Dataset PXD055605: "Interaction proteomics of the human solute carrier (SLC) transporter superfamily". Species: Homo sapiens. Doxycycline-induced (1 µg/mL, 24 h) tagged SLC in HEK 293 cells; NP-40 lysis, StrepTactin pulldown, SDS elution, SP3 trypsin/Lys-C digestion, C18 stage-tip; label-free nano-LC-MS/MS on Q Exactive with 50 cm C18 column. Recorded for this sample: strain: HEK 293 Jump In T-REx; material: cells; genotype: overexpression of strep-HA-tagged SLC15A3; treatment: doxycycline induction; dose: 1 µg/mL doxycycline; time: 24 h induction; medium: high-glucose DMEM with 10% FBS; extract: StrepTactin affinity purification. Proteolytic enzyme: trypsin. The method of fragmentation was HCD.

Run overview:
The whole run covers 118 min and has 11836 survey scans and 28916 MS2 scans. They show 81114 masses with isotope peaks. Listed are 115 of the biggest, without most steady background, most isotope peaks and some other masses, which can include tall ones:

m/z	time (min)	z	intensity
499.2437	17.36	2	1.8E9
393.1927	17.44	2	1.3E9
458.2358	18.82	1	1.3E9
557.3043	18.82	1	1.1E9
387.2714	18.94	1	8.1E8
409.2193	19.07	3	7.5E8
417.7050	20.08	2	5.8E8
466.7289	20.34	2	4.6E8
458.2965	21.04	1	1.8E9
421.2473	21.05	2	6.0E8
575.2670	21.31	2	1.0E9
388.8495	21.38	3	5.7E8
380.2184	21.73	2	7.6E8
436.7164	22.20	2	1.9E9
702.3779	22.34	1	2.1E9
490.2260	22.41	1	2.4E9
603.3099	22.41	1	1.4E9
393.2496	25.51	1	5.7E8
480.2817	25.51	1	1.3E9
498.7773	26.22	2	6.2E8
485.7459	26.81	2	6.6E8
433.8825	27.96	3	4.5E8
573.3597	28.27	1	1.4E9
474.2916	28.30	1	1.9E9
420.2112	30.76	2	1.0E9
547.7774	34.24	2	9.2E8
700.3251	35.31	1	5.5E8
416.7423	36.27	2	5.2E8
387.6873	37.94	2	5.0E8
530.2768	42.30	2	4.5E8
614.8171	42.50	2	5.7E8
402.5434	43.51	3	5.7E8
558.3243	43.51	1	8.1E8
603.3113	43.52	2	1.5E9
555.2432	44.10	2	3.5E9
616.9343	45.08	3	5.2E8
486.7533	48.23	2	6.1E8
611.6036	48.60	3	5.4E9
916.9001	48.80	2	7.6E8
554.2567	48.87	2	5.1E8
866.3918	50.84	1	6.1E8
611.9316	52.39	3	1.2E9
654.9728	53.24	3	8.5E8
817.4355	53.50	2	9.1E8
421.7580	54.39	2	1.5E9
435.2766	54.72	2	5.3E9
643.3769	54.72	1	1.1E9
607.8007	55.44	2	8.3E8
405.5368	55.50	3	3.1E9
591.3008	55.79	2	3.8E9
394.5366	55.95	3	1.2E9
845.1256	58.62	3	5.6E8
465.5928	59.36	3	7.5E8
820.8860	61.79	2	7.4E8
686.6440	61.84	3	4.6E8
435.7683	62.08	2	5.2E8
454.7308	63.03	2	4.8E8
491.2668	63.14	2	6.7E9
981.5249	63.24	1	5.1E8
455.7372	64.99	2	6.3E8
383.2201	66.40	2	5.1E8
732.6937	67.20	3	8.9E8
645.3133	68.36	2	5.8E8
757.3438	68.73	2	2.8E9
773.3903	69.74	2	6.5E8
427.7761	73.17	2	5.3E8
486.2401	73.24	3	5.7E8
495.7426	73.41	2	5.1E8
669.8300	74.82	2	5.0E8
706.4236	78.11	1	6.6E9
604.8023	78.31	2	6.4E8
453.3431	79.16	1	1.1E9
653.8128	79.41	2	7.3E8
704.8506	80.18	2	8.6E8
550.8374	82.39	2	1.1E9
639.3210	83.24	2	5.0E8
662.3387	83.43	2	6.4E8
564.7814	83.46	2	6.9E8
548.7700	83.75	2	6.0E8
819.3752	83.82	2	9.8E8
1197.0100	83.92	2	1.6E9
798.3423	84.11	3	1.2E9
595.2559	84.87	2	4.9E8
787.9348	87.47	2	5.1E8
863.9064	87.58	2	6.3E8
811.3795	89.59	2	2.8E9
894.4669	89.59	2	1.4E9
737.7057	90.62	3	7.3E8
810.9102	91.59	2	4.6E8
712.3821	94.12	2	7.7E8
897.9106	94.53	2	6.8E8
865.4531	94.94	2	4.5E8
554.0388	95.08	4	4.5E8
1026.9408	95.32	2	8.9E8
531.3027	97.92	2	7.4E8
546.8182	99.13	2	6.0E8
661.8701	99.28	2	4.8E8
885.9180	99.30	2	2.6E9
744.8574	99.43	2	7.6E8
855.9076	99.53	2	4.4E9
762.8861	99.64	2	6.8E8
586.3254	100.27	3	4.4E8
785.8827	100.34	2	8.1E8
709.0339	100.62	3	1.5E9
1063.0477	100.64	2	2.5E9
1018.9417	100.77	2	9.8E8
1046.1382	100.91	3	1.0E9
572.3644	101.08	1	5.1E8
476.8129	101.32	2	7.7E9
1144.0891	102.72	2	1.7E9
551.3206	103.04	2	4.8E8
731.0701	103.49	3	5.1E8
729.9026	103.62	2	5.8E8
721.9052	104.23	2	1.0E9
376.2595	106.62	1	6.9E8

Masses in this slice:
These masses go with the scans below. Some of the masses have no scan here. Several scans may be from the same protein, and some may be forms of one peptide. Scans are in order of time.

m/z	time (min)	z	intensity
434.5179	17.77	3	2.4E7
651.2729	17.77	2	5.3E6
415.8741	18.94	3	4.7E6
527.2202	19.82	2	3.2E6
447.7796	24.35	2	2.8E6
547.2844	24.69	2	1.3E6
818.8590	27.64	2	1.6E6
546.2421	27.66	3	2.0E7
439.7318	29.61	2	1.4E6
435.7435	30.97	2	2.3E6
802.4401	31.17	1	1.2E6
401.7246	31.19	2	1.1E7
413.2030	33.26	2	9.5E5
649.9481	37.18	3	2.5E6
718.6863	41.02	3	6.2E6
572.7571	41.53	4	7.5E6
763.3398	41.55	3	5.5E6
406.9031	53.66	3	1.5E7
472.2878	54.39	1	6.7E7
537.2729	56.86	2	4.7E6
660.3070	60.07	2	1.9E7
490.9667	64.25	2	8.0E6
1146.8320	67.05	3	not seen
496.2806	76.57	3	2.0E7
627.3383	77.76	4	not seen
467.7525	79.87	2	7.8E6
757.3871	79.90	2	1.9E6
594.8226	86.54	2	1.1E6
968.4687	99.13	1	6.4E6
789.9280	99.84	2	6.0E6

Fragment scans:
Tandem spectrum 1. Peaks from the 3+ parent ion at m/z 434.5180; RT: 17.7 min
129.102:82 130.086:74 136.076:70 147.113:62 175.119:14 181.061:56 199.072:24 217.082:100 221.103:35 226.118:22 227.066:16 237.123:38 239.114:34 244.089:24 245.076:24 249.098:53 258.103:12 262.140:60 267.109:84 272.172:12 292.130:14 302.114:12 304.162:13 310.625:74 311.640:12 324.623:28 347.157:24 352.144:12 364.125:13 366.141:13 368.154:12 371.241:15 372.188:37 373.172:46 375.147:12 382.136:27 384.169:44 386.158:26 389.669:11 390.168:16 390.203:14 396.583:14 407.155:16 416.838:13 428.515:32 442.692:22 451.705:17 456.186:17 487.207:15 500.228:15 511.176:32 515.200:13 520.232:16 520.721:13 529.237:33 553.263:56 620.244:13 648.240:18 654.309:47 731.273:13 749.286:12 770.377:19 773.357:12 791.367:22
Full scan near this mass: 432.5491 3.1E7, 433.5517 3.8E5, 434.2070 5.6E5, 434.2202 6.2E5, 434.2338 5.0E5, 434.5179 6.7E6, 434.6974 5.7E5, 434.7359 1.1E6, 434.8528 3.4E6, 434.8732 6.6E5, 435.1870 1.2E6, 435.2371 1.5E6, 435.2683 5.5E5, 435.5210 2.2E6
Best candidate: EDHENSQNNSK
Est. probability: 80%
Source protein: Uncharacterized protein encoded by LINC02872 (LINC02872, A2RU37), if the peptide is right
Fragment annotation:
m/z 147.11: y1
m/z 791.37: y7
m/z 529.24: y9++
m/z 245.08: b2
m/z 382.14: b3
m/z 511.18: b4
m/z 129.10: y1-H2O
m/z 130.09: y1-NH3
m/z 773.36: y7-H2O
m/z 451.71: y8-H2O++
m/z 520.23: y9-H2O++
m/z 520.72: y9-NH3++
m/z 227.07: b2-H2O
m/z 364.13: b3-H2O
m/z 217.08: a2
m/z 428.52: precursor-H2O+++

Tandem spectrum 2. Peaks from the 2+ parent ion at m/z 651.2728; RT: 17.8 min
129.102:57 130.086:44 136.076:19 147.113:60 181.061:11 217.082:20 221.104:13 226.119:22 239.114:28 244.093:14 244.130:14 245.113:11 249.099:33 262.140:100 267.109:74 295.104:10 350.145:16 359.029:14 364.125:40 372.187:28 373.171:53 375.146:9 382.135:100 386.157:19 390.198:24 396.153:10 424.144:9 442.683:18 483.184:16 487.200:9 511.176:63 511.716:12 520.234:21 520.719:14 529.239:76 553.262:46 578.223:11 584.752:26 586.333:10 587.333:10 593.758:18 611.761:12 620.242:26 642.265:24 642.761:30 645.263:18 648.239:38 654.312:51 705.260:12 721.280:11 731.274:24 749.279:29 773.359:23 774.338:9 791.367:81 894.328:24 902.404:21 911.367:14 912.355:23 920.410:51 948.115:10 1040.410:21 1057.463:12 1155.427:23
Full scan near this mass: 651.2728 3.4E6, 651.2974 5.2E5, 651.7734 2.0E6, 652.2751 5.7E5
Best candidate: EDHENSQNNSK
Est. probability: 90%
Source protein: Uncharacterized protein encoded by LINC02872 (LINC02872, A2RU37)
Fragment annotation:
m/z 147.11: y1
m/z 791.37: y7
m/z 920.41: y8
m/z 1057.46: y9
m/z 529.24: y9++
m/z 382.14: b3
m/z 511.18: b4
m/z 1155.43: b10
m/z 578.22: b10++
m/z 129.10: y1-H2O
m/z 130.09: y1-NH3
m/z 773.36: y7-H2O
m/z 774.34: y7-NH3
m/z 902.40: y8-H2O
m/z 520.23: y9-H2O++
m/z 520.72: y9-NH3++
m/z 364.13: b3-H2O
m/z 217.08: a2
m/z 483.18: a4
m/z 642.27: precursor-H2O++
m/z 642.76: precursor-NH3++
m/z 239.11: HE-CO internal
m/z 244.09: EN internal
m/z 249.10: HE-H2O internal
m/z 267.11: HE internal

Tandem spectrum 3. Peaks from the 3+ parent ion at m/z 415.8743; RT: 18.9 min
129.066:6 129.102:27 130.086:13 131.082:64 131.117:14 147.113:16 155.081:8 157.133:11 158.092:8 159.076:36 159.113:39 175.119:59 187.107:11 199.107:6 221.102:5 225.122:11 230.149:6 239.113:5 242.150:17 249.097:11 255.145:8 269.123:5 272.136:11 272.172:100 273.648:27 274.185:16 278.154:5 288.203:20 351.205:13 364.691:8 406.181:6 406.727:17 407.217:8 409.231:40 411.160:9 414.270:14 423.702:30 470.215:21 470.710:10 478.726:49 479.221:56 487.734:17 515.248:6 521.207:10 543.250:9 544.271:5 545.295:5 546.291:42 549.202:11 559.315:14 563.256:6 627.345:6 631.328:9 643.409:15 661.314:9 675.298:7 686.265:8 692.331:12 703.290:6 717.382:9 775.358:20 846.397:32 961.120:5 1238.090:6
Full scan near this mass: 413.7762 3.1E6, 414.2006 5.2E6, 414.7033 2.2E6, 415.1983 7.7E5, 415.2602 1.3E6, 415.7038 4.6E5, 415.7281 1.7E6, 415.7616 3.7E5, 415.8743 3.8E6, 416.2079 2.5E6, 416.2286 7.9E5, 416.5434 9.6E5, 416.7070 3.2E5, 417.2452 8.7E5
Best candidate: SAIQANDHHPR
Est. probability: 99%
Source protein: Cationic amino acid transporter 2 (SLC7A2, P52569)
Fragment annotation:
m/z 175.12: y1
m/z 272.17: y2
m/z 409.23: y3
m/z 546.29: y4
m/z 273.65: y4++
m/z 661.31: y5
m/z 775.36: y6
m/z 846.40: y7
m/z 423.70: y7++
m/z 544.27: y9++
m/z 159.08: b2
m/z 158.09: y1-NH3
m/z 255.15: y2-NH3
m/z 131.08: a2
m/z 242.15: IQ internal

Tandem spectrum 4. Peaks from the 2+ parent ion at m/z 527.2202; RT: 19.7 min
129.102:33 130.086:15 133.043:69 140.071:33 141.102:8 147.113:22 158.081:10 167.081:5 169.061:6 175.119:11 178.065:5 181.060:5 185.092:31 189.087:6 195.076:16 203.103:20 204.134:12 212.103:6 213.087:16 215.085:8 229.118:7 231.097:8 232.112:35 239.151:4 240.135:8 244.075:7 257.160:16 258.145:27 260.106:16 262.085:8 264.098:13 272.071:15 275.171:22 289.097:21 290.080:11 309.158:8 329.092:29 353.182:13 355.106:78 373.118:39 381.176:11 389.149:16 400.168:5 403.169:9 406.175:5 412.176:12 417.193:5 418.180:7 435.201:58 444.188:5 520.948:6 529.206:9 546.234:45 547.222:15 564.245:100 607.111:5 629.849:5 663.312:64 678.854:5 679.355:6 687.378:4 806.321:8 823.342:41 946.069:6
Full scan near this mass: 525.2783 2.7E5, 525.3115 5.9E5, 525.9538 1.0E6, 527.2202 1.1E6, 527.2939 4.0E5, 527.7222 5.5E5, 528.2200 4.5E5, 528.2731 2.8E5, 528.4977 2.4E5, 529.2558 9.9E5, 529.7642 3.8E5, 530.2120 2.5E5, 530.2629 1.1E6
Best candidate: ETC[Carbamidomethyl]VEC[Carbamidomethyl]QK
Est. probability: 99%
Source protein: LIM domain and actin-binding protein 1 (LIMA1, Q9UHB6)
Fragment annotation:
m/z 147.11: y1
m/z 275.17: y2
m/z 435.20: y3
m/z 564.25: y4
m/z 663.31: y5
m/z 823.34: y6
m/z 412.18: y6++
m/z 231.10: b2
m/z 129.10: y1-H2O
m/z 130.09: y1-NH3
m/z 257.16: y2-H2O
m/z 258.15: y2-NH3
m/z 417.19: y3-H2O
m/z 546.23: y4-H2O
m/z 547.22: y4-NH3
m/z 806.32: y6-NH3
m/z 403.17: y6-H2O++
m/z 213.09: b2-H2O
m/z 373.12: b3-H2O
m/z 203.10: a2
m/z 229.12: VE internal
m/z 232.11: C[Carbamidomethyl]V-CO internal
m/z 244.08: TC[Carbamidomethyl]-H2O internal
m/z 260.11: C[Carbamidomethyl]V internal
m/z 262.09: TC[Carbamidomethyl] internal
m/z 272.07: EC[Carbamidomethyl]-H2O internal
m/z 289.10: C[Carbamidomethyl]Q internal
m/z 290.08: EC[Carbamidomethyl] internal
m/z 389.15: C[Carbamidomethyl]VE internal
m/z 133.04: Imm-C(cam)

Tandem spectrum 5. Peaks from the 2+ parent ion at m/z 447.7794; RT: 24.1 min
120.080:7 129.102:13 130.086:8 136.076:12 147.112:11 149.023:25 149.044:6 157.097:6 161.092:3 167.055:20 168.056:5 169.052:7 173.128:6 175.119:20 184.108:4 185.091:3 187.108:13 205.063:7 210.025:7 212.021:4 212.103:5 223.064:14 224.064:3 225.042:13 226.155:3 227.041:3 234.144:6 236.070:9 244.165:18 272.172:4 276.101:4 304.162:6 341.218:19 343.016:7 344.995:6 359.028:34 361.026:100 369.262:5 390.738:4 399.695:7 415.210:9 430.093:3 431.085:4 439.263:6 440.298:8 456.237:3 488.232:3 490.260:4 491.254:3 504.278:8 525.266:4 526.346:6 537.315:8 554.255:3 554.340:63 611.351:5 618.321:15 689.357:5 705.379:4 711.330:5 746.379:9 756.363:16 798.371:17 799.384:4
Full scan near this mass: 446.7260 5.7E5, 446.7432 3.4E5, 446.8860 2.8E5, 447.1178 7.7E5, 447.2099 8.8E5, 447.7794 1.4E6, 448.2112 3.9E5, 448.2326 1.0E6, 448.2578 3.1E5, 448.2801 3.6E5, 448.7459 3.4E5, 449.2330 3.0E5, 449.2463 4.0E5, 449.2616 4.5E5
Best candidate: RVIANPPK
Est. probability: 99%
Source protein: Adiponectin receptor protein 1 (ADIPOR1, Q96A54)
Fragment annotation:
m/z 147.11: y1
m/z 244.17: y2
m/z 341.22: y3
m/z 369.26: b3
m/z 440.30: b4
m/z 554.34: b5
m/z 129.10: y1-H2O
m/z 130.09: y1-NH3
m/z 226.16: y2-H2O
m/z 537.32: b5-NH3
m/z 526.35: a5
m/z 439.26: precursor-NH3++
Another precursor seems to contribute: M[Oxidation]GANSLER, 2+, precursor 447.21. Ions: y1 175.12, b2 205.06, b3 276.10, y2 304.16, y4 504.28, y5 618.32, y6 689.36, y7 746.38

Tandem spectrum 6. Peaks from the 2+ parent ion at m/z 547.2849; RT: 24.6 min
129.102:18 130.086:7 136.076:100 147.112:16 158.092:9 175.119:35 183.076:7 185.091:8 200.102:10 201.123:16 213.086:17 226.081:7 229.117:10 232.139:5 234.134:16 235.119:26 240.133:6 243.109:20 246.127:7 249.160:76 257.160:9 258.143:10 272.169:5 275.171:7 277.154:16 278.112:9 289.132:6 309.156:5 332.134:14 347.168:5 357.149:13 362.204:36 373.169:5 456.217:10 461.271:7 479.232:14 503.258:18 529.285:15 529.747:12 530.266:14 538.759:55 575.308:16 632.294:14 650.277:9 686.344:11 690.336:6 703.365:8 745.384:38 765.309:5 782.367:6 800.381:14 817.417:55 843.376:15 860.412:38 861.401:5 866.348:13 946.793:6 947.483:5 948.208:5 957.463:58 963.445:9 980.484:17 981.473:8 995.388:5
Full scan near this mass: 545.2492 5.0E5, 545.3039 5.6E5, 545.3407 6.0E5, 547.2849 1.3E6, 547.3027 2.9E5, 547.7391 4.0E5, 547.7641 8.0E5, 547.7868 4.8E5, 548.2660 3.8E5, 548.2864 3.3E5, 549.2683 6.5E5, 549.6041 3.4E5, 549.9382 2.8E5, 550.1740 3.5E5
Best candidate: IYNQNVSQK
Est. probability: 99%
Source protein: Proton-transporting V-type ATPase complex assembly regulator TMEM9 (TMEM9, Q9P0T7)
Fragment annotation:
m/z 147.11: y1
m/z 275.17: y2
m/z 362.20: y3
m/z 461.27: y4
m/z 575.31: y5
m/z 703.37: y6
m/z 817.42: y7
m/z 980.48: y8
m/z 277.15: b2
m/z 129.10: y1-H2O
m/z 130.09: y1-NH3
m/z 257.16: y2-H2O
m/z 258.14: y2-NH3
m/z 686.34: y6-NH3
m/z 800.38: y7-NH3
m/z 963.45: y8-NH3
m/z 249.16: a2
m/z 357.15: NQN internal
m/z 456.22: NQNV internal
m/z 136.08: Imm-Y

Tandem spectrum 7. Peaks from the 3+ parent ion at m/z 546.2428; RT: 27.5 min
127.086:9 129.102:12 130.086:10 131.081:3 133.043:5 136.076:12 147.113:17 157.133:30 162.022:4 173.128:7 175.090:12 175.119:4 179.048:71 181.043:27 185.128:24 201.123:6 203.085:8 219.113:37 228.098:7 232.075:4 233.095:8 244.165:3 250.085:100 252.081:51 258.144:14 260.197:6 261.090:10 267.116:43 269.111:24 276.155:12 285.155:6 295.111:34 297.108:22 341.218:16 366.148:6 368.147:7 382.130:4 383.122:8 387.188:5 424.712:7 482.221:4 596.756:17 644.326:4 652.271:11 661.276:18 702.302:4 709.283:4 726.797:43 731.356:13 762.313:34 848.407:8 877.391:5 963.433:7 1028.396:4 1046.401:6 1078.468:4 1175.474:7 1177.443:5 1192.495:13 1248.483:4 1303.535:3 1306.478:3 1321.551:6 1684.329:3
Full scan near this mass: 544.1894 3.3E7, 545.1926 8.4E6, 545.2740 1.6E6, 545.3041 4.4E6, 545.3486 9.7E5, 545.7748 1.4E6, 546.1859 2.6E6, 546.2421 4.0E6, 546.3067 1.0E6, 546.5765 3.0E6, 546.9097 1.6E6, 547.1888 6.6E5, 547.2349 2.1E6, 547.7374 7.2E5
Best candidate: IAMENDDGRTEEEK
Est. probability: 99%
Source protein: Ataxin-2-like protein (ATXN2L, Q8WWM7)
Fragment annotation:
m/z 147.11: y1
m/z 276.16: y2
m/z 848.41: y7
m/z 424.71: y7++
m/z 963.43: y8
m/z 482.22: y8++
m/z 1078.47: y9
m/z 1192.50: y10
m/z 596.76: y10++
m/z 1321.55: y11
m/z 661.28: y11++
m/z 726.80: y12++
m/z 762.31: y13++
m/z 185.13: b2
m/z 129.10: y1-H2O
m/z 130.09: y1-NH3
m/z 258.14: y2-H2O
m/z 387.19: y3-H2O
m/z 1175.47: y10-NH3
m/z 1303.54: y11-H2O
m/z 652.27: y11-H2O++
m/z 157.13: a2

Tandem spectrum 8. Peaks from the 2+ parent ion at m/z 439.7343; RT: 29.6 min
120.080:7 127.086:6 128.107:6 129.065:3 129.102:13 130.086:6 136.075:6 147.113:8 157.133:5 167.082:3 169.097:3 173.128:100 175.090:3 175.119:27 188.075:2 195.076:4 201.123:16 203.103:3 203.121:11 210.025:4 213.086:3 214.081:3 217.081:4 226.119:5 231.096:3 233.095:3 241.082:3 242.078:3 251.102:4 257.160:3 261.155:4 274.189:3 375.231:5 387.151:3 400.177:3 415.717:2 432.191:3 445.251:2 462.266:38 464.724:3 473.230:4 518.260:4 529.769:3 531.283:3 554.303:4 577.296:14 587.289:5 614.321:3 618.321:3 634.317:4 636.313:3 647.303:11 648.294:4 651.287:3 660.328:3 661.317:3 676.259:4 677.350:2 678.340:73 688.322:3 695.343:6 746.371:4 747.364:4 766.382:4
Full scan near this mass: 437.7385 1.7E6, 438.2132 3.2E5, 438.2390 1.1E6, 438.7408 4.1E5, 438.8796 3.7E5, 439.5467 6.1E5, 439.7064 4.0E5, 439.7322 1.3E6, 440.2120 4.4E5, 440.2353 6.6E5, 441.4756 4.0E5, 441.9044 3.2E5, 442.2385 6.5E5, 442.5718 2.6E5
Best candidate: SITDSTVR
Est. probability: 99%
Source protein: DBH-like monooxygenase protein 1 (MOXD1, Q6UVY6)
Fragment annotation:
m/z 175.12: y1
m/z 274.19: y2
m/z 375.23: y3
m/z 462.27: y4
m/z 577.30: y5
m/z 678.34: y6
m/z 201.12: b2
m/z 257.16: y2-NH3
m/z 660.33: y6-H2O
m/z 661.32: y6-NH3
m/z 173.13: a2
m/z 217.08: TD internal

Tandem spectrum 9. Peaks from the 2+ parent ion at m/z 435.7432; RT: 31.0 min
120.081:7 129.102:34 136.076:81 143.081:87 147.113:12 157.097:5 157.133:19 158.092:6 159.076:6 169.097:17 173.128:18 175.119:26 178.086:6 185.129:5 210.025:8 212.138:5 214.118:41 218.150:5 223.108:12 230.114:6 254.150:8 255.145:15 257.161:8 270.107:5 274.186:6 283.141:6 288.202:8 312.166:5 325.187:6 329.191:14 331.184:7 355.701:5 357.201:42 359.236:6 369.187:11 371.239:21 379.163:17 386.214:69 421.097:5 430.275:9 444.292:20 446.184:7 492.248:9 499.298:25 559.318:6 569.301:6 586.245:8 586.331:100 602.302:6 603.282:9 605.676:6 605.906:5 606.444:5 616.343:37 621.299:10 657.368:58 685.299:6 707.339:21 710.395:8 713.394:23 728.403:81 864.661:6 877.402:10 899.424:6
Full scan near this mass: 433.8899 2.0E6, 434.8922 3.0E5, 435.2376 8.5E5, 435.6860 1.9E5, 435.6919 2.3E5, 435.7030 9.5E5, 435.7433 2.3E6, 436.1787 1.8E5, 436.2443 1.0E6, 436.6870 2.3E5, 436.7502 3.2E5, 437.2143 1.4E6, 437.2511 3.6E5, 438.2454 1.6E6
Best candidate: AAAASLGGPR
Est. probability: 99%
Source protein: Proton-transporting V-type ATPase complex assembly regulator TMEM9 (TMEM9, Q9P0T7)
Fragment annotation:
m/z 175.12: y1
m/z 329.19: y3
m/z 386.21: y4
m/z 499.30: y5
m/z 586.33: y6
m/z 657.37: y7
m/z 728.40: y8
m/z 143.08: b2
m/z 214.12: b3
m/z 158.09: y1-NH3
m/z 255.15: y2-NH3
m/z 312.17: y3-NH3
m/z 369.19: y4-NH3
m/z 569.30: y6-NH3
m/z 710.40: y8-H2O
m/z 355.70: y8-H2O++
m/z 159.08: AS internal
m/z 230.11: AAS internal
m/z 325.19: LGGP internal

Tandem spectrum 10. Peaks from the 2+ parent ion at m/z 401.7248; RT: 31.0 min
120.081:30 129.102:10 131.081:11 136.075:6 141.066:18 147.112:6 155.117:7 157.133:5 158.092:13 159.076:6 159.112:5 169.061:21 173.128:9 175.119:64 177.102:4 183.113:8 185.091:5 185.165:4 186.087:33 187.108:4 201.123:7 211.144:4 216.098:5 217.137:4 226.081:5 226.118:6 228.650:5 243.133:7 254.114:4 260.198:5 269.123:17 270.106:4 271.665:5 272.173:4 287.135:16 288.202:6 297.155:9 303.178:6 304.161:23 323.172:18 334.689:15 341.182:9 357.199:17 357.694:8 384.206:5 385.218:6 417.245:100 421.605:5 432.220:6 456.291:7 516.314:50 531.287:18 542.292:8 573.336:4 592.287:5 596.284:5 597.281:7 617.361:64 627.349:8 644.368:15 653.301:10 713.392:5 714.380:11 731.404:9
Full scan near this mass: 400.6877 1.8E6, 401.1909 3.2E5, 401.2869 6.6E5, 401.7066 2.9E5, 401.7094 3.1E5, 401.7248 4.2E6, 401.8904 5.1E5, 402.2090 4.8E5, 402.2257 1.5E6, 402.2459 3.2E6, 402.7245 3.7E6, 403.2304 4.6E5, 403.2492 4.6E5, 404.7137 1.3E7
Best candidate: ANTVLER
Est. probability: 99%
Source protein: Proton-transporting V-type ATPase complex assembly regulator TMEM9 (TMEM9, Q9P0T7)
Fragment annotation:
m/z 175.12: y1
m/z 304.16: y2
m/z 417.25: y3
m/z 516.31: y4
m/z 617.36: y5
m/z 731.40: y6
m/z 186.09: b2
m/z 287.14: b3
m/z 713.39: y6-H2O
m/z 714.38: y6-NH3
m/z 357.20: y6-H2O++
m/z 357.69: y6-NH3++
m/z 169.06: b2-NH3
m/z 269.12: b3-H2O
m/z 270.11: b3-NH3
m/z 158.09: a2
m/z 173.13: TV-CO internal
m/z 183.11: TV-H2O internal
m/z 201.12: TV internal
m/z 216.10: NT internal
m/z 243.13: LE internal

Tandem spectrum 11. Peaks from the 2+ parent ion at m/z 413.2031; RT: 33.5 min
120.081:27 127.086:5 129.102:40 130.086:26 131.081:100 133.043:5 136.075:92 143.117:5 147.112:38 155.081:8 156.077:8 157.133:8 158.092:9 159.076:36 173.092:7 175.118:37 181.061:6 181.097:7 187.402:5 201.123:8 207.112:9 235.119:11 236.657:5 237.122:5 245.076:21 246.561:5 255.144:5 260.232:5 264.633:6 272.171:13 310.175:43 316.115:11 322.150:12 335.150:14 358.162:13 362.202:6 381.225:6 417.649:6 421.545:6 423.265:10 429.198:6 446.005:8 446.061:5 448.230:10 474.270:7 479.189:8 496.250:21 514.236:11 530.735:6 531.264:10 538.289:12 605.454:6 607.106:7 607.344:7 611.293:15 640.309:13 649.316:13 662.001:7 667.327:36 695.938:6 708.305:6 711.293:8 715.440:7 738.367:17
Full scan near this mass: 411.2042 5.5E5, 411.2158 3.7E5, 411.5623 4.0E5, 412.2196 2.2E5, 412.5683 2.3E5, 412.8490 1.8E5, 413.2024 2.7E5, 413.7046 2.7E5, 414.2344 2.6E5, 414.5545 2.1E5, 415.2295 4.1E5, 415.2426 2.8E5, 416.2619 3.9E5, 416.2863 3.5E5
Best candidate: SAEDIYK
Est. probability: 95%
Source protein: Probable C-mannosyltransferase DPY19L4 (DPY19L4, Q7Z388)
Fragment annotation:
m/z 147.11: y1
m/z 310.18: y2
m/z 423.27: y3
m/z 538.29: y4
m/z 667.33: y5
m/z 738.37: y6
m/z 159.08: b2
m/z 129.10: y1-H2O
m/z 130.09: y1-NH3
m/z 649.32: y5-H2O
m/z 131.08: a2
m/z 245.08: ED internal
m/z 316.12: AED internal
m/z 358.16: EDI internal
m/z 429.20: AEDI internal
m/z 136.08: Imm-Y

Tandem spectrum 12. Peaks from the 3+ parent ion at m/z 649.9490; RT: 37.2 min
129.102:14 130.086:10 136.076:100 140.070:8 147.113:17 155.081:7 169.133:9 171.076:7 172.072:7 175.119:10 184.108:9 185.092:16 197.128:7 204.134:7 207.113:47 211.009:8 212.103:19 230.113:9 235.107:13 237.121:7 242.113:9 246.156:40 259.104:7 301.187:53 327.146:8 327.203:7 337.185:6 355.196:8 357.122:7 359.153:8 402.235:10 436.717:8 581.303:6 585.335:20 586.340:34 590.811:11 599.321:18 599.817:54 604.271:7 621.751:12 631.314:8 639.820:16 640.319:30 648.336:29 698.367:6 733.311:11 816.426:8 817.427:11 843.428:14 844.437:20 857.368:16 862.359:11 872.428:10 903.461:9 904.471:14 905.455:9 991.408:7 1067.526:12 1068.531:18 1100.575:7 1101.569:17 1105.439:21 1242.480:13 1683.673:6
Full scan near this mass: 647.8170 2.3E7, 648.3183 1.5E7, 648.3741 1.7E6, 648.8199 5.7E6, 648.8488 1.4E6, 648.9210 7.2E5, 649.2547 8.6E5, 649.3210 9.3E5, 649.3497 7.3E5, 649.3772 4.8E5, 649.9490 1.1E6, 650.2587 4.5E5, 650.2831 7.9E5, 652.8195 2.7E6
Best candidate: AYTEQLHNEEENEDAR
Est. probability: 99%
Source protein: Proton-transporting V-type ATPase complex assembly regulator TMEM9 (TMEM9, Q9P0T7)
Fragment annotation:
m/z 175.12: y1
m/z 246.16: y2
m/z 604.27: y5
m/z 733.31: y6
m/z 862.36: y7
m/z 1105.44: y9
m/z 621.75: y10++
m/z 857.37: y14++
m/z 235.11: b2
m/z 207.11: a2
m/z 359.15: TEQ internal
m/z 136.08: Imm-Y

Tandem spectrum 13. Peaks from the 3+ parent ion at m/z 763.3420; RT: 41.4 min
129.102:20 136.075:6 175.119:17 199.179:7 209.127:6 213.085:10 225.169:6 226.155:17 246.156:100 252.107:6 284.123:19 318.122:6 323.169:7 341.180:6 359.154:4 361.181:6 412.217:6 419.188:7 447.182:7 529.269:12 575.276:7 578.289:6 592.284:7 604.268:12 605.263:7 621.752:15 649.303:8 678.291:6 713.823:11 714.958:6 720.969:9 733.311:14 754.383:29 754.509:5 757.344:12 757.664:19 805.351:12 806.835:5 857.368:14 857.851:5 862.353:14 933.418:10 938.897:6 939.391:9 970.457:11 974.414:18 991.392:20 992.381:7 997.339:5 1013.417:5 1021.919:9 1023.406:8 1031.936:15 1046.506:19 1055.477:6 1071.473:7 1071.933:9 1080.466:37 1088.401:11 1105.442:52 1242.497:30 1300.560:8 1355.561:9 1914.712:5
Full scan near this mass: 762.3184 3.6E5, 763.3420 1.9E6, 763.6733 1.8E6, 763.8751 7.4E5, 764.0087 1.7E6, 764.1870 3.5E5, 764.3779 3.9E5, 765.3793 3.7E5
Against scan 12, the neutral mass is about 340.18 Da heavier. The peaks in common include that scan's y1, y2, y5, y6, y7, y9, y10++ and y14++. Moved by the same mass: scan 12's b2 to 575.28 (b5 here).
Best candidate: KPDAYTEQLHNEEENEDAR
Est. probability: 99%
Source protein: Proton-transporting V-type ATPase complex assembly regulator TMEM9 (TMEM9, Q9P0T7)
Fragment annotation:
m/z 175.12: y1
m/z 246.16: y2
m/z 361.18: y3
m/z 604.27: y5
m/z 733.31: y6
m/z 862.35: y7
m/z 991.39: y8
m/z 1105.44: y9
m/z 1242.50: y10
m/z 621.75: y10++
m/z 1355.56: y11
m/z 678.29: y11++
m/z 806.84: y13++
m/z 857.37: y14++
m/z 938.90: y15++
m/z 974.41: y16++
m/z 1031.94: y17++
m/z 1080.47: y18++
m/z 226.16: b2
m/z 341.18: b3
m/z 412.22: b4
m/z 575.28: b5
m/z 933.42: b8
m/z 1046.51: b9
m/z 592.28: b10++
m/z 649.30: b11++
m/z 713.82: b12++
m/z 1021.92: b17++
m/z 1088.40: y9-NH3
m/z 1023.41: y17-NH3++
m/z 1071.47: y18-H2O++
m/z 1071.93: y18-NH3++
m/z 209.13: b2-NH3
m/z 323.17: b3-H2O
m/z 1013.42: b17-NH3++
m/z 757.34: precursor-H2O+++
m/z 757.66: precursor-NH3+++
m/z 213.09: PD internal
m/z 252.11: HN internal
m/z 284.12: PDA internal
m/z 359.15: TEQ internal
m/z 447.18: PDAY internal
m/z 136.08: Imm-Y
m/z 939.39: y15++ isotope

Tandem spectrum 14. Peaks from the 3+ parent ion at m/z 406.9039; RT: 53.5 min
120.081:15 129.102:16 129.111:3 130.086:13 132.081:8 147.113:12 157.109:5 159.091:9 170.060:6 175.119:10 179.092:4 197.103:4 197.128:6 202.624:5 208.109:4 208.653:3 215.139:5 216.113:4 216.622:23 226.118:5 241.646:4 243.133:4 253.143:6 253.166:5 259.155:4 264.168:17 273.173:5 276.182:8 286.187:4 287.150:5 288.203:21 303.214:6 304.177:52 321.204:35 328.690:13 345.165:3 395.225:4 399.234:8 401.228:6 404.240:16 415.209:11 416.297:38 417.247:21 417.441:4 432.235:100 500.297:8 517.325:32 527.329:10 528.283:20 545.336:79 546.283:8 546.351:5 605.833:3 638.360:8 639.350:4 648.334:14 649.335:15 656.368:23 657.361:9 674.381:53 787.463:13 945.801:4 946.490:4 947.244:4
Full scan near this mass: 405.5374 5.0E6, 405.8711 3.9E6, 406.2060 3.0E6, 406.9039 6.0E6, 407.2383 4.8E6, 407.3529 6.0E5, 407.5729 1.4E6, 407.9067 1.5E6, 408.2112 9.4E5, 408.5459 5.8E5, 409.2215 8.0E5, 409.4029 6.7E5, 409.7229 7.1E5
Best candidate: RFQLEELRK
Est. probability: 99%
Source protein: Ataxin-2-like protein (ATXN2L, Q8WWM7)
Fragment annotation:
m/z 147.11: y1
m/z 303.21: y2
m/z 416.30: y3
m/z 208.65: y3++
m/z 545.34: y4
m/z 273.17: y4++
m/z 674.38: y5
m/z 787.46: y6
m/z 304.18: b2
m/z 432.24: b3
m/z 216.62: b3++
m/z 129.10: y1-H2O
m/z 130.09: y1-NH3
m/z 286.19: y2-NH3
m/z 527.33: y4-H2O
m/z 264.17: y4-H2O++
m/z 656.37: y5-H2O
m/z 657.36: y5-NH3
m/z 328.69: y5-H2O++
m/z 287.15: b2-NH3
m/z 415.21: b3-NH3
m/z 208.11: b3-NH3++
m/z 129.11: a1
m/z 276.18: a2
m/z 404.24: a3
m/z 401.23: precursor-NH3+++
m/z 215.14: LE-CO internal
m/z 243.13: LE internal
m/z 399.23: ELR internal
m/z 120.08: Imm-F

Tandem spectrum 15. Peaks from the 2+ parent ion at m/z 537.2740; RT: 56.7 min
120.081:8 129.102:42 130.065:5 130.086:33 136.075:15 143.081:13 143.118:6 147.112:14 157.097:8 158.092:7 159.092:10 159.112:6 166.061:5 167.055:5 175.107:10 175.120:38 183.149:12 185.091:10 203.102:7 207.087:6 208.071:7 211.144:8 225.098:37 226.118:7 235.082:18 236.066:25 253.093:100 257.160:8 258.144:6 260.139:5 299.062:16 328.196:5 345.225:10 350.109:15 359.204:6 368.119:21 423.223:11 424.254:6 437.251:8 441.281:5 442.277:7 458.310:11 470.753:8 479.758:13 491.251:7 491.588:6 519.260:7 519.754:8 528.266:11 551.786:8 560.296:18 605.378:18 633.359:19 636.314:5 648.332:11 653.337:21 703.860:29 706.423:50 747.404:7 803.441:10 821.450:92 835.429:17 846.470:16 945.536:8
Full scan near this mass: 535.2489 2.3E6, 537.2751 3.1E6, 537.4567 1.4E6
Best candidate: DHDTFLAVR
Est. probability: 99%
Source protein: Vesicular integral-membrane protein VIP36 (LMAN2, Q12907)
Fragment annotation:
m/z 175.12: y1
m/z 345.23: y3
m/z 458.31: y4
m/z 605.38: y5
m/z 706.42: y6
m/z 821.45: y7
m/z 479.76: y8++
m/z 253.09: b2
m/z 368.12: b3
m/z 158.09: y1-NH3
m/z 257.16: y2-NH3
m/z 328.20: y3-NH3
m/z 441.28: y4-NH3
m/z 803.44: y7-H2O
m/z 470.75: y8-H2O++
m/z 235.08: b2-H2O
m/z 350.11: b3-H2O
m/z 225.10: a2
m/z 528.27: precursor-H2O++
m/z 120.08: Imm-F

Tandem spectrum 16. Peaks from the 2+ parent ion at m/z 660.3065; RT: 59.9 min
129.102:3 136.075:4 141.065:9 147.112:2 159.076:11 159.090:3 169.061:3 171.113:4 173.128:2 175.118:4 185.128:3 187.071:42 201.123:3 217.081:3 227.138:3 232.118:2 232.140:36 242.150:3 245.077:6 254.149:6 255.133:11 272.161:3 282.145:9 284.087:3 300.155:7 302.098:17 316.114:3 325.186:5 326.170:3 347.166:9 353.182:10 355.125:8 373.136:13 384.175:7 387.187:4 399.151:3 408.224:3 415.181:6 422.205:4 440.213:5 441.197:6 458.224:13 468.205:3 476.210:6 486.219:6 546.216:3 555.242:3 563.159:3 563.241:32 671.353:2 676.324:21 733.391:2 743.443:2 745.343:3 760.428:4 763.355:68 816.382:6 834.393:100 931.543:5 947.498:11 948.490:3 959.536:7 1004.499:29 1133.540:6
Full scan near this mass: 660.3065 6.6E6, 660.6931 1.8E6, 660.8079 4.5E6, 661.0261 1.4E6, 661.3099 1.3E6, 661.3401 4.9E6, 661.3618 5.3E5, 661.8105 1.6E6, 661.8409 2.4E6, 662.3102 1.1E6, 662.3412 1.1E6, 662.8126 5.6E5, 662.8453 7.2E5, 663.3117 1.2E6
Best candidate: ADEGLASLSEDGR
Est. probability: 99%
Source protein: Gamma-secretase subunit APH-1A (APH1A, Q96BI3)
Fragment annotation:
m/z 175.12: y1
m/z 232.14: y2
m/z 347.17: y3
m/z 476.21: y4
m/z 563.24: y5
m/z 676.32: y6
m/z 763.36: y7
m/z 834.39: y8
m/z 1004.50: y10
m/z 1133.54: y11
m/z 187.07: b2
m/z 316.11: b3
m/z 373.14: b4
m/z 486.22: b5
m/z 546.22: y5-NH3
m/z 745.34: y7-H2O
m/z 816.38: y8-H2O
m/z 169.06: b2-H2O
m/z 355.13: b4-H2O
m/z 468.21: b5-H2O
m/z 159.08: a2
m/z 458.22: a5
m/z 171.11: GL internal
m/z 173.13: SL-CO internal
m/z 185.13: LA internal
m/z 201.12: SL internal
m/z 217.08: SE internal
m/z 242.15: GLA internal
m/z 245.08: DE internal
m/z 254.15: LAS-H2O internal
m/z 272.16: LAS internal
m/z 282.15: EGL-H2O internal
m/z 284.09: DEG-H2O internal
m/z 300.16: EGL internal
m/z 302.10: DEG internal
m/z 415.18: DEGL internal

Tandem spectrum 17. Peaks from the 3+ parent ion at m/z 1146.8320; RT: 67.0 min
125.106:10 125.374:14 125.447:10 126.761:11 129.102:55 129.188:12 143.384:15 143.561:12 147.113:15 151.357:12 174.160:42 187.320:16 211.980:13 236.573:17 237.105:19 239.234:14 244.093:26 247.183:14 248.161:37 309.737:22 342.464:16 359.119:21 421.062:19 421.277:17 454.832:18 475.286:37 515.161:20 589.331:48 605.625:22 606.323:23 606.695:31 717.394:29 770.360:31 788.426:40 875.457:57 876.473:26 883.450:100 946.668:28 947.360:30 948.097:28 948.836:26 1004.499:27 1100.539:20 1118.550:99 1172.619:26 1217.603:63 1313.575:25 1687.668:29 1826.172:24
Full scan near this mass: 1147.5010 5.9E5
Best candidate: KPDSENVLGEDESSDDQDMEVNESAQNNLTK at M+1
Est. probability: 90%
Source protein: UNC93-like protein MFSD11 (MFSD11, O43934)
Fragment annotation:
m/z 147.11: y1
m/z 248.16: y2
m/z 475.29: y4
m/z 589.33: y5
m/z 717.39: y6
m/z 788.43: y7
m/z 875.46: y8
m/z 1004.50: y9
m/z 1118.55: y10
m/z 1217.60: y11
m/z 770.36: b7
m/z 883.45: b8
m/z 1313.58: b12
m/z 129.10: y1-H2O
m/z 1100.54: y10-H2O
m/z 244.09: EN internal
m/z 359.12: DDQ internal

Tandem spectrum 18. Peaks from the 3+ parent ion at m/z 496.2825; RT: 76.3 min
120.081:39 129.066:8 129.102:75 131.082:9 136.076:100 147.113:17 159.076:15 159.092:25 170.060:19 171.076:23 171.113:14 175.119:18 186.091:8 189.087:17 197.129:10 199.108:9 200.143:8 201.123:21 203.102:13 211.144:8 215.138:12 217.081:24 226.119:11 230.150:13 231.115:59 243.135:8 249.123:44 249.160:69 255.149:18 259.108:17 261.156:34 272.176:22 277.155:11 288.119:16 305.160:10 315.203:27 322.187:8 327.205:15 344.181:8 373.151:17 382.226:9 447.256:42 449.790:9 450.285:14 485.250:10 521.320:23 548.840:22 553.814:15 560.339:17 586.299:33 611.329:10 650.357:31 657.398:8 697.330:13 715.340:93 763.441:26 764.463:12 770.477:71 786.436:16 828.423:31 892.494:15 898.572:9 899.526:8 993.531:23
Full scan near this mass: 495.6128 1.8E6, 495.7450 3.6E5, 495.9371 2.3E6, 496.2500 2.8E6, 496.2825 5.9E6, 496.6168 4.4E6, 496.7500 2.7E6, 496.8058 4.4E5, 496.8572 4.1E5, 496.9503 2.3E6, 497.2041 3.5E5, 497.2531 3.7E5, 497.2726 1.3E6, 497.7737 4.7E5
Best candidate: EFNPTKPLLSVNK
Est. probability: 99%
Source protein: Ataxin-2-like protein (ATXN2L, Q8WWM7)
Fragment annotation:
m/z 147.11: y1
m/z 261.16: y2
m/z 131.08: y2++
m/z 447.26: y4
m/z 560.34: y5
m/z 770.48: y7
m/z 898.57: y8
m/z 449.79: y8++
m/z 548.84: y10++
m/z 129.10: y1-H2O
m/z 259.11: b2-H2O
m/z 373.15: b3-H2O
m/z 249.12: a2
m/z 327.21: PTK internal
m/z 120.08: Imm-F
Another precursor seems to contribute: WLSAEIEDVKPAK, 3+, precursor 495.94. Ions: y3 315.20, y6 657.40, y7 786.44, y8 899.53

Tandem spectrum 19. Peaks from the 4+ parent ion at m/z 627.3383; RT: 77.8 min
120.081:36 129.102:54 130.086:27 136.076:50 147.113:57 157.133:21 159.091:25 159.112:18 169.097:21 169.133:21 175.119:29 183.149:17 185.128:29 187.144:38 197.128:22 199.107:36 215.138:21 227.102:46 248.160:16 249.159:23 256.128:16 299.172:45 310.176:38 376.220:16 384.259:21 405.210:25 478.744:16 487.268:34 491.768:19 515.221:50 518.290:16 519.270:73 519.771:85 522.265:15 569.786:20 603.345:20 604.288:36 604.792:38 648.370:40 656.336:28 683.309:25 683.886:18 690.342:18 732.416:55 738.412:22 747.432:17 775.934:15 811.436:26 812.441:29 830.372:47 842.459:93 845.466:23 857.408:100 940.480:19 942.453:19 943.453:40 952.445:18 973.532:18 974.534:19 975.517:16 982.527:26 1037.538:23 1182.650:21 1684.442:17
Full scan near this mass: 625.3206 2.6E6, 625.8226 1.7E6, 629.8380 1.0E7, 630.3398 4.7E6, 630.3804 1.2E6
Best candidate: SVRPTDSNVSPAISIHEIGAVGATK
Est. probability: 99%
Source protein: Phosphorylase b kinase regulatory subunit alpha, skeletal muscle isoform (PHKA1, P46020)
Fragment annotation:
m/z 147.11: y1
m/z 248.16: y2
m/z 376.22: y4
m/z 603.35: y7
m/z 845.47: y9
m/z 982.53: y10
m/z 491.77: y10++
m/z 1182.65: y12
m/z 648.37: y13++
m/z 683.89: y14++
m/z 732.42: y15++
m/z 775.93: y16++
m/z 656.34: b6
m/z 857.41: b8
m/z 478.74: b9++
m/z 522.27: b10++
m/z 129.10: y1-H2O
m/z 130.09: y1-NH3
m/z 169.10: b2-H2O
m/z 159.11: a2
m/z 256.13: SPA internal
m/z 299.17: AVGA internal

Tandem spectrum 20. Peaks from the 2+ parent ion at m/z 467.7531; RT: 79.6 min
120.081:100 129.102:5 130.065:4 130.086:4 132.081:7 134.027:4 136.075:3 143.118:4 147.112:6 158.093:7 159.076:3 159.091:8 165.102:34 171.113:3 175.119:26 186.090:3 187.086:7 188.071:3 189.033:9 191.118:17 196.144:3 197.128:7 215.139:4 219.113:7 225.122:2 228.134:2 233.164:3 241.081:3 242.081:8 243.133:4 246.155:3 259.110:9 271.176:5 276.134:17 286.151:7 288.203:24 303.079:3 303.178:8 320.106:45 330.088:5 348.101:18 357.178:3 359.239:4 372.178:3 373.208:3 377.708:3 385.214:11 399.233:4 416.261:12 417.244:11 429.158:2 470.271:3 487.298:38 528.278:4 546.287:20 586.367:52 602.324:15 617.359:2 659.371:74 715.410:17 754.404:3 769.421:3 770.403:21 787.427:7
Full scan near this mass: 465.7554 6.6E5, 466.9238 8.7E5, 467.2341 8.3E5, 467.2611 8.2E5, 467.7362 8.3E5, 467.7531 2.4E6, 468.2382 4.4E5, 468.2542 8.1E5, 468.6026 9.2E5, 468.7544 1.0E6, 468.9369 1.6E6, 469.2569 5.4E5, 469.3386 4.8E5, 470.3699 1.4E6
Best candidate: FQLEELR
Est. probability: 95%
Source protein: Ataxin-2-like protein (ATXN2L, Q8WWM7)
Fragment annotation:
m/z 175.12: y1
m/z 288.20: y2
m/z 417.24: y3
m/z 546.29: y4
m/z 659.37: y5
m/z 787.43: y6
m/z 276.13: b2
m/z 158.09: y1-NH3
m/z 271.18: y2-NH3
m/z 399.23: y3-H2O
m/z 528.28: y4-H2O
m/z 769.42: y6-H2O
m/z 770.40: y6-NH3
m/z 385.21: y6-H2O++
m/z 259.11: b2-NH3
m/z 215.14: LE-CO internal
m/z 225.12: LE-H2O internal
m/z 243.13: LE internal
m/z 372.18: LEE internal
m/z 120.08: Imm-F

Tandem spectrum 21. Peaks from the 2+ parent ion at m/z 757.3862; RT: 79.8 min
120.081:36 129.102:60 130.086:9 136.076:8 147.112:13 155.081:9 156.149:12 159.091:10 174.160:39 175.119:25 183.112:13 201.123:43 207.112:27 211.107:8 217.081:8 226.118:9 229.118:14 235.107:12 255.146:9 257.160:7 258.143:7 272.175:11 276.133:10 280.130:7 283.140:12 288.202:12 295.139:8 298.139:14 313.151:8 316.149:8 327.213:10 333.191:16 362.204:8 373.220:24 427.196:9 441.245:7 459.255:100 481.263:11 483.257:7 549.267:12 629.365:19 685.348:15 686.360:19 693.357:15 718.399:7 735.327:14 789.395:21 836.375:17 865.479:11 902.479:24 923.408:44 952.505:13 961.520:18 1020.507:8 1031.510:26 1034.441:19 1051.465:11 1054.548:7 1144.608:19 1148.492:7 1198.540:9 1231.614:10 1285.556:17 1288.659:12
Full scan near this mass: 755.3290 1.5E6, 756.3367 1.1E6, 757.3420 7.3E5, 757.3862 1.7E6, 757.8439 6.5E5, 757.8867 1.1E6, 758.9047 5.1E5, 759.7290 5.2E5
Best candidate: AGPGSLELC[Carbamidomethyl]GLPSQK
Est. probability: 99%
Source protein: Ribosomal RNA processing protein 1 homolog B (RRP1B, Q14684)
Fragment annotation:
m/z 147.11: y1
m/z 362.20: y3
m/z 459.26: y4
m/z 629.37: y6
m/z 789.40: y7
m/z 902.48: y8
m/z 1031.51: y9
m/z 1144.61: y10
m/z 1288.66: y12
m/z 693.36: y13++
m/z 226.12: b3
m/z 283.14: b4
m/z 483.26: b6
m/z 129.10: y1-H2O
m/z 130.09: y1-NH3
m/z 257.16: y2-H2O
m/z 258.14: y2-NH3
m/z 441.25: y4-H2O
m/z 255.15: a4
m/z 295.14: PSQ-H2O internal
m/z 313.15: PSQ internal

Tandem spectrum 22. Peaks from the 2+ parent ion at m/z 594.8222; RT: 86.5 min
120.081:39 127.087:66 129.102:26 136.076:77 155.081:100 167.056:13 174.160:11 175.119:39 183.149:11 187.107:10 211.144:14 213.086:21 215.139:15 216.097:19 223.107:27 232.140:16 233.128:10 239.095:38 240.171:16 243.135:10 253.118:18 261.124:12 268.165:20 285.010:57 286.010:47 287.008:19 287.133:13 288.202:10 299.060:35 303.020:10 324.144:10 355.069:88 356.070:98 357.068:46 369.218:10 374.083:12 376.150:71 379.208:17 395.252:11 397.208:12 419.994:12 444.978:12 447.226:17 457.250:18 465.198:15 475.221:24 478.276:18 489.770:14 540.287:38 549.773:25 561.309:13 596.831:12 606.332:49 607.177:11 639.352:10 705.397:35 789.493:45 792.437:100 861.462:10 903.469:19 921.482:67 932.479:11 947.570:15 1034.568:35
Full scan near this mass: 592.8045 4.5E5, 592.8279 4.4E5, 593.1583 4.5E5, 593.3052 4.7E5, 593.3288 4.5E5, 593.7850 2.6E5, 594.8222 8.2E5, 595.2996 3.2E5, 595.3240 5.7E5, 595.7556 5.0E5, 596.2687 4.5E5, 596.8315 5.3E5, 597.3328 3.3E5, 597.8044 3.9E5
Best candidate: GPLQ[Deamidated]SVQVFGR
Est. probability: 99%
Source protein: Small ribosomal subunit protein uS9 (RPS16, P62249)
Fragment annotation:
m/z 175.12: y1
m/z 232.14: y2
m/z 379.21: y3
m/z 478.28: y4
m/z 606.33: y5
m/z 705.40: y6
m/z 792.44: y7
m/z 921.48: y8
m/z 1034.57: y9
m/z 155.08: b2
m/z 268.17: b3
m/z 397.21: b4
m/z 903.47: y8-H2O
m/z 127.09: a2
m/z 240.17: a3
m/z 120.08: Imm-F

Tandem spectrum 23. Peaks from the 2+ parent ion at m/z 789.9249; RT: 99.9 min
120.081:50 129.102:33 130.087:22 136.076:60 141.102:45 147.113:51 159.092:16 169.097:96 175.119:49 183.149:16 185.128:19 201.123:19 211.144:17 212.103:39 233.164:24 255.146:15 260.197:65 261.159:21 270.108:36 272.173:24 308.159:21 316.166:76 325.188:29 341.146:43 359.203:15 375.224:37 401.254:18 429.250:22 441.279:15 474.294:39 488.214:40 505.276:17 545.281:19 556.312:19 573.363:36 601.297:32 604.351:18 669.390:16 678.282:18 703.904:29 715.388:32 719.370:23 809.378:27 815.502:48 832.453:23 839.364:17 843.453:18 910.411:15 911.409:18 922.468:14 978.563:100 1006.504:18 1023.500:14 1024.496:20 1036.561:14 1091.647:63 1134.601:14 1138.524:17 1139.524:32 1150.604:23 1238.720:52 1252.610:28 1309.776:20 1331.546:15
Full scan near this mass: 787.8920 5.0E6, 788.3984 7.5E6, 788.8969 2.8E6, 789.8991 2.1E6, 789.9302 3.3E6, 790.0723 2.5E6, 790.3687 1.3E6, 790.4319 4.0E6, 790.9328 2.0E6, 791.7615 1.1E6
Best candidate: RGWVTFDRSVN[Deamidated]IK
Est. probability: 35%
Source protein: Serrate RNA effector molecule homolog (SRRT, Q9BXP5), if the peptide is right
Fragment annotation:
m/z 147.11: y1
m/z 260.20: y2
m/z 375.22: y3
m/z 474.29: y4
m/z 832.45: y7
m/z 129.10: y1-H2O
m/z 130.09: y1-NH3
m/z 120.08: Imm-F
m/z 159.09: Imm-W

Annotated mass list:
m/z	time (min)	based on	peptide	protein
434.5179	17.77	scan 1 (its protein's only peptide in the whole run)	EDHENSQNNSK (uncertain)	LINC02872, if the peptide is right (rests on one peptide)
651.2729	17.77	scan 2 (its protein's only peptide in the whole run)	EDHENSQNNSK	LINC02872 (rests on one peptide)
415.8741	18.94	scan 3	SAIQANDHHPR	SLC7A2
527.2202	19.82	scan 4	ETC[Carbamidomethyl]VEC[Carbamidomethyl]QK	LIMA1
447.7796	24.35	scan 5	RVIANPPK	ADIPOR1
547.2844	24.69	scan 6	IYNQNVSQK	TMEM9
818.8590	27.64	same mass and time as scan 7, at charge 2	IAMENDDGRTEEEK	ATXN2L
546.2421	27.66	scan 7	IAMENDDGRTEEEK	ATXN2L
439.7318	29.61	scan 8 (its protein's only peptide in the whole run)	SITDSTVR	MOXD1 (rests on one peptide)
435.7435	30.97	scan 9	AAAASLGGPR	TMEM9
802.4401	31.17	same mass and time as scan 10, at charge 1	ANTVLER	TMEM9
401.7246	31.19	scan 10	ANTVLER	TMEM9
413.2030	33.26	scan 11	SAEDIYK	DPY19L4
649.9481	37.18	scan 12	AYTEQLHNEEENEDAR	TMEM9
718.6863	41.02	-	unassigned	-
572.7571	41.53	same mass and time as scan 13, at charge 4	KPDAYTEQLHNEEENEDAR	TMEM9
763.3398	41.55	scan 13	KPDAYTEQLHNEEENEDAR	TMEM9
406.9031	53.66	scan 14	RFQLEELRK	ATXN2L
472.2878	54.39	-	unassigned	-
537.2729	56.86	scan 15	DHDTFLAVR	LMAN2
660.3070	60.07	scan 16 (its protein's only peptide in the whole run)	ADEGLASLSEDGR	APH1A (rests on one peptide)
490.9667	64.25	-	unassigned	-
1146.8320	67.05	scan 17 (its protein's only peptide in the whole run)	KPDSENVLGEDESSDDQDMEVNESAQNNLTK at M+1	MFSD11 (rests on one peptide)
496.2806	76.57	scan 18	EFNPTKPLLSVNK	ATXN2L
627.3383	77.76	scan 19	SVRPTDSNVSPAISIHEIGAVGATK	PHKA1
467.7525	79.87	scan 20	FQLEELR	ATXN2L
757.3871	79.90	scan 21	AGPGSLELC[Carbamidomethyl]GLPSQK	RRP1B
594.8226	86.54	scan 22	GPLQ[Deamidated]SVQVFGR	RPS16
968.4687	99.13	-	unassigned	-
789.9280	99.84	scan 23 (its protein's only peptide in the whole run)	RGWVTFDRSVN[Deamidated]IK (only a guess)	SRRT, if the peptide is right (rests on one peptide)

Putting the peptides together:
- Scans 6, 9, 10, 12 and 13: 5 peptides of Proton-transporting V-type ATPase complex assembly regulator TMEM9 (TMEM9, Q9P0T7). These scans cover residues 43-51, 118-136 and 140-156 of its 183 residues.
- Scans 7, 14, 18 and 20: 4 peptides of Ataxin-2-like protein (ATXN2L, Q8WWM7). These scans cover residues 313-326, 539-547 and 665-677 of its 1075 residues.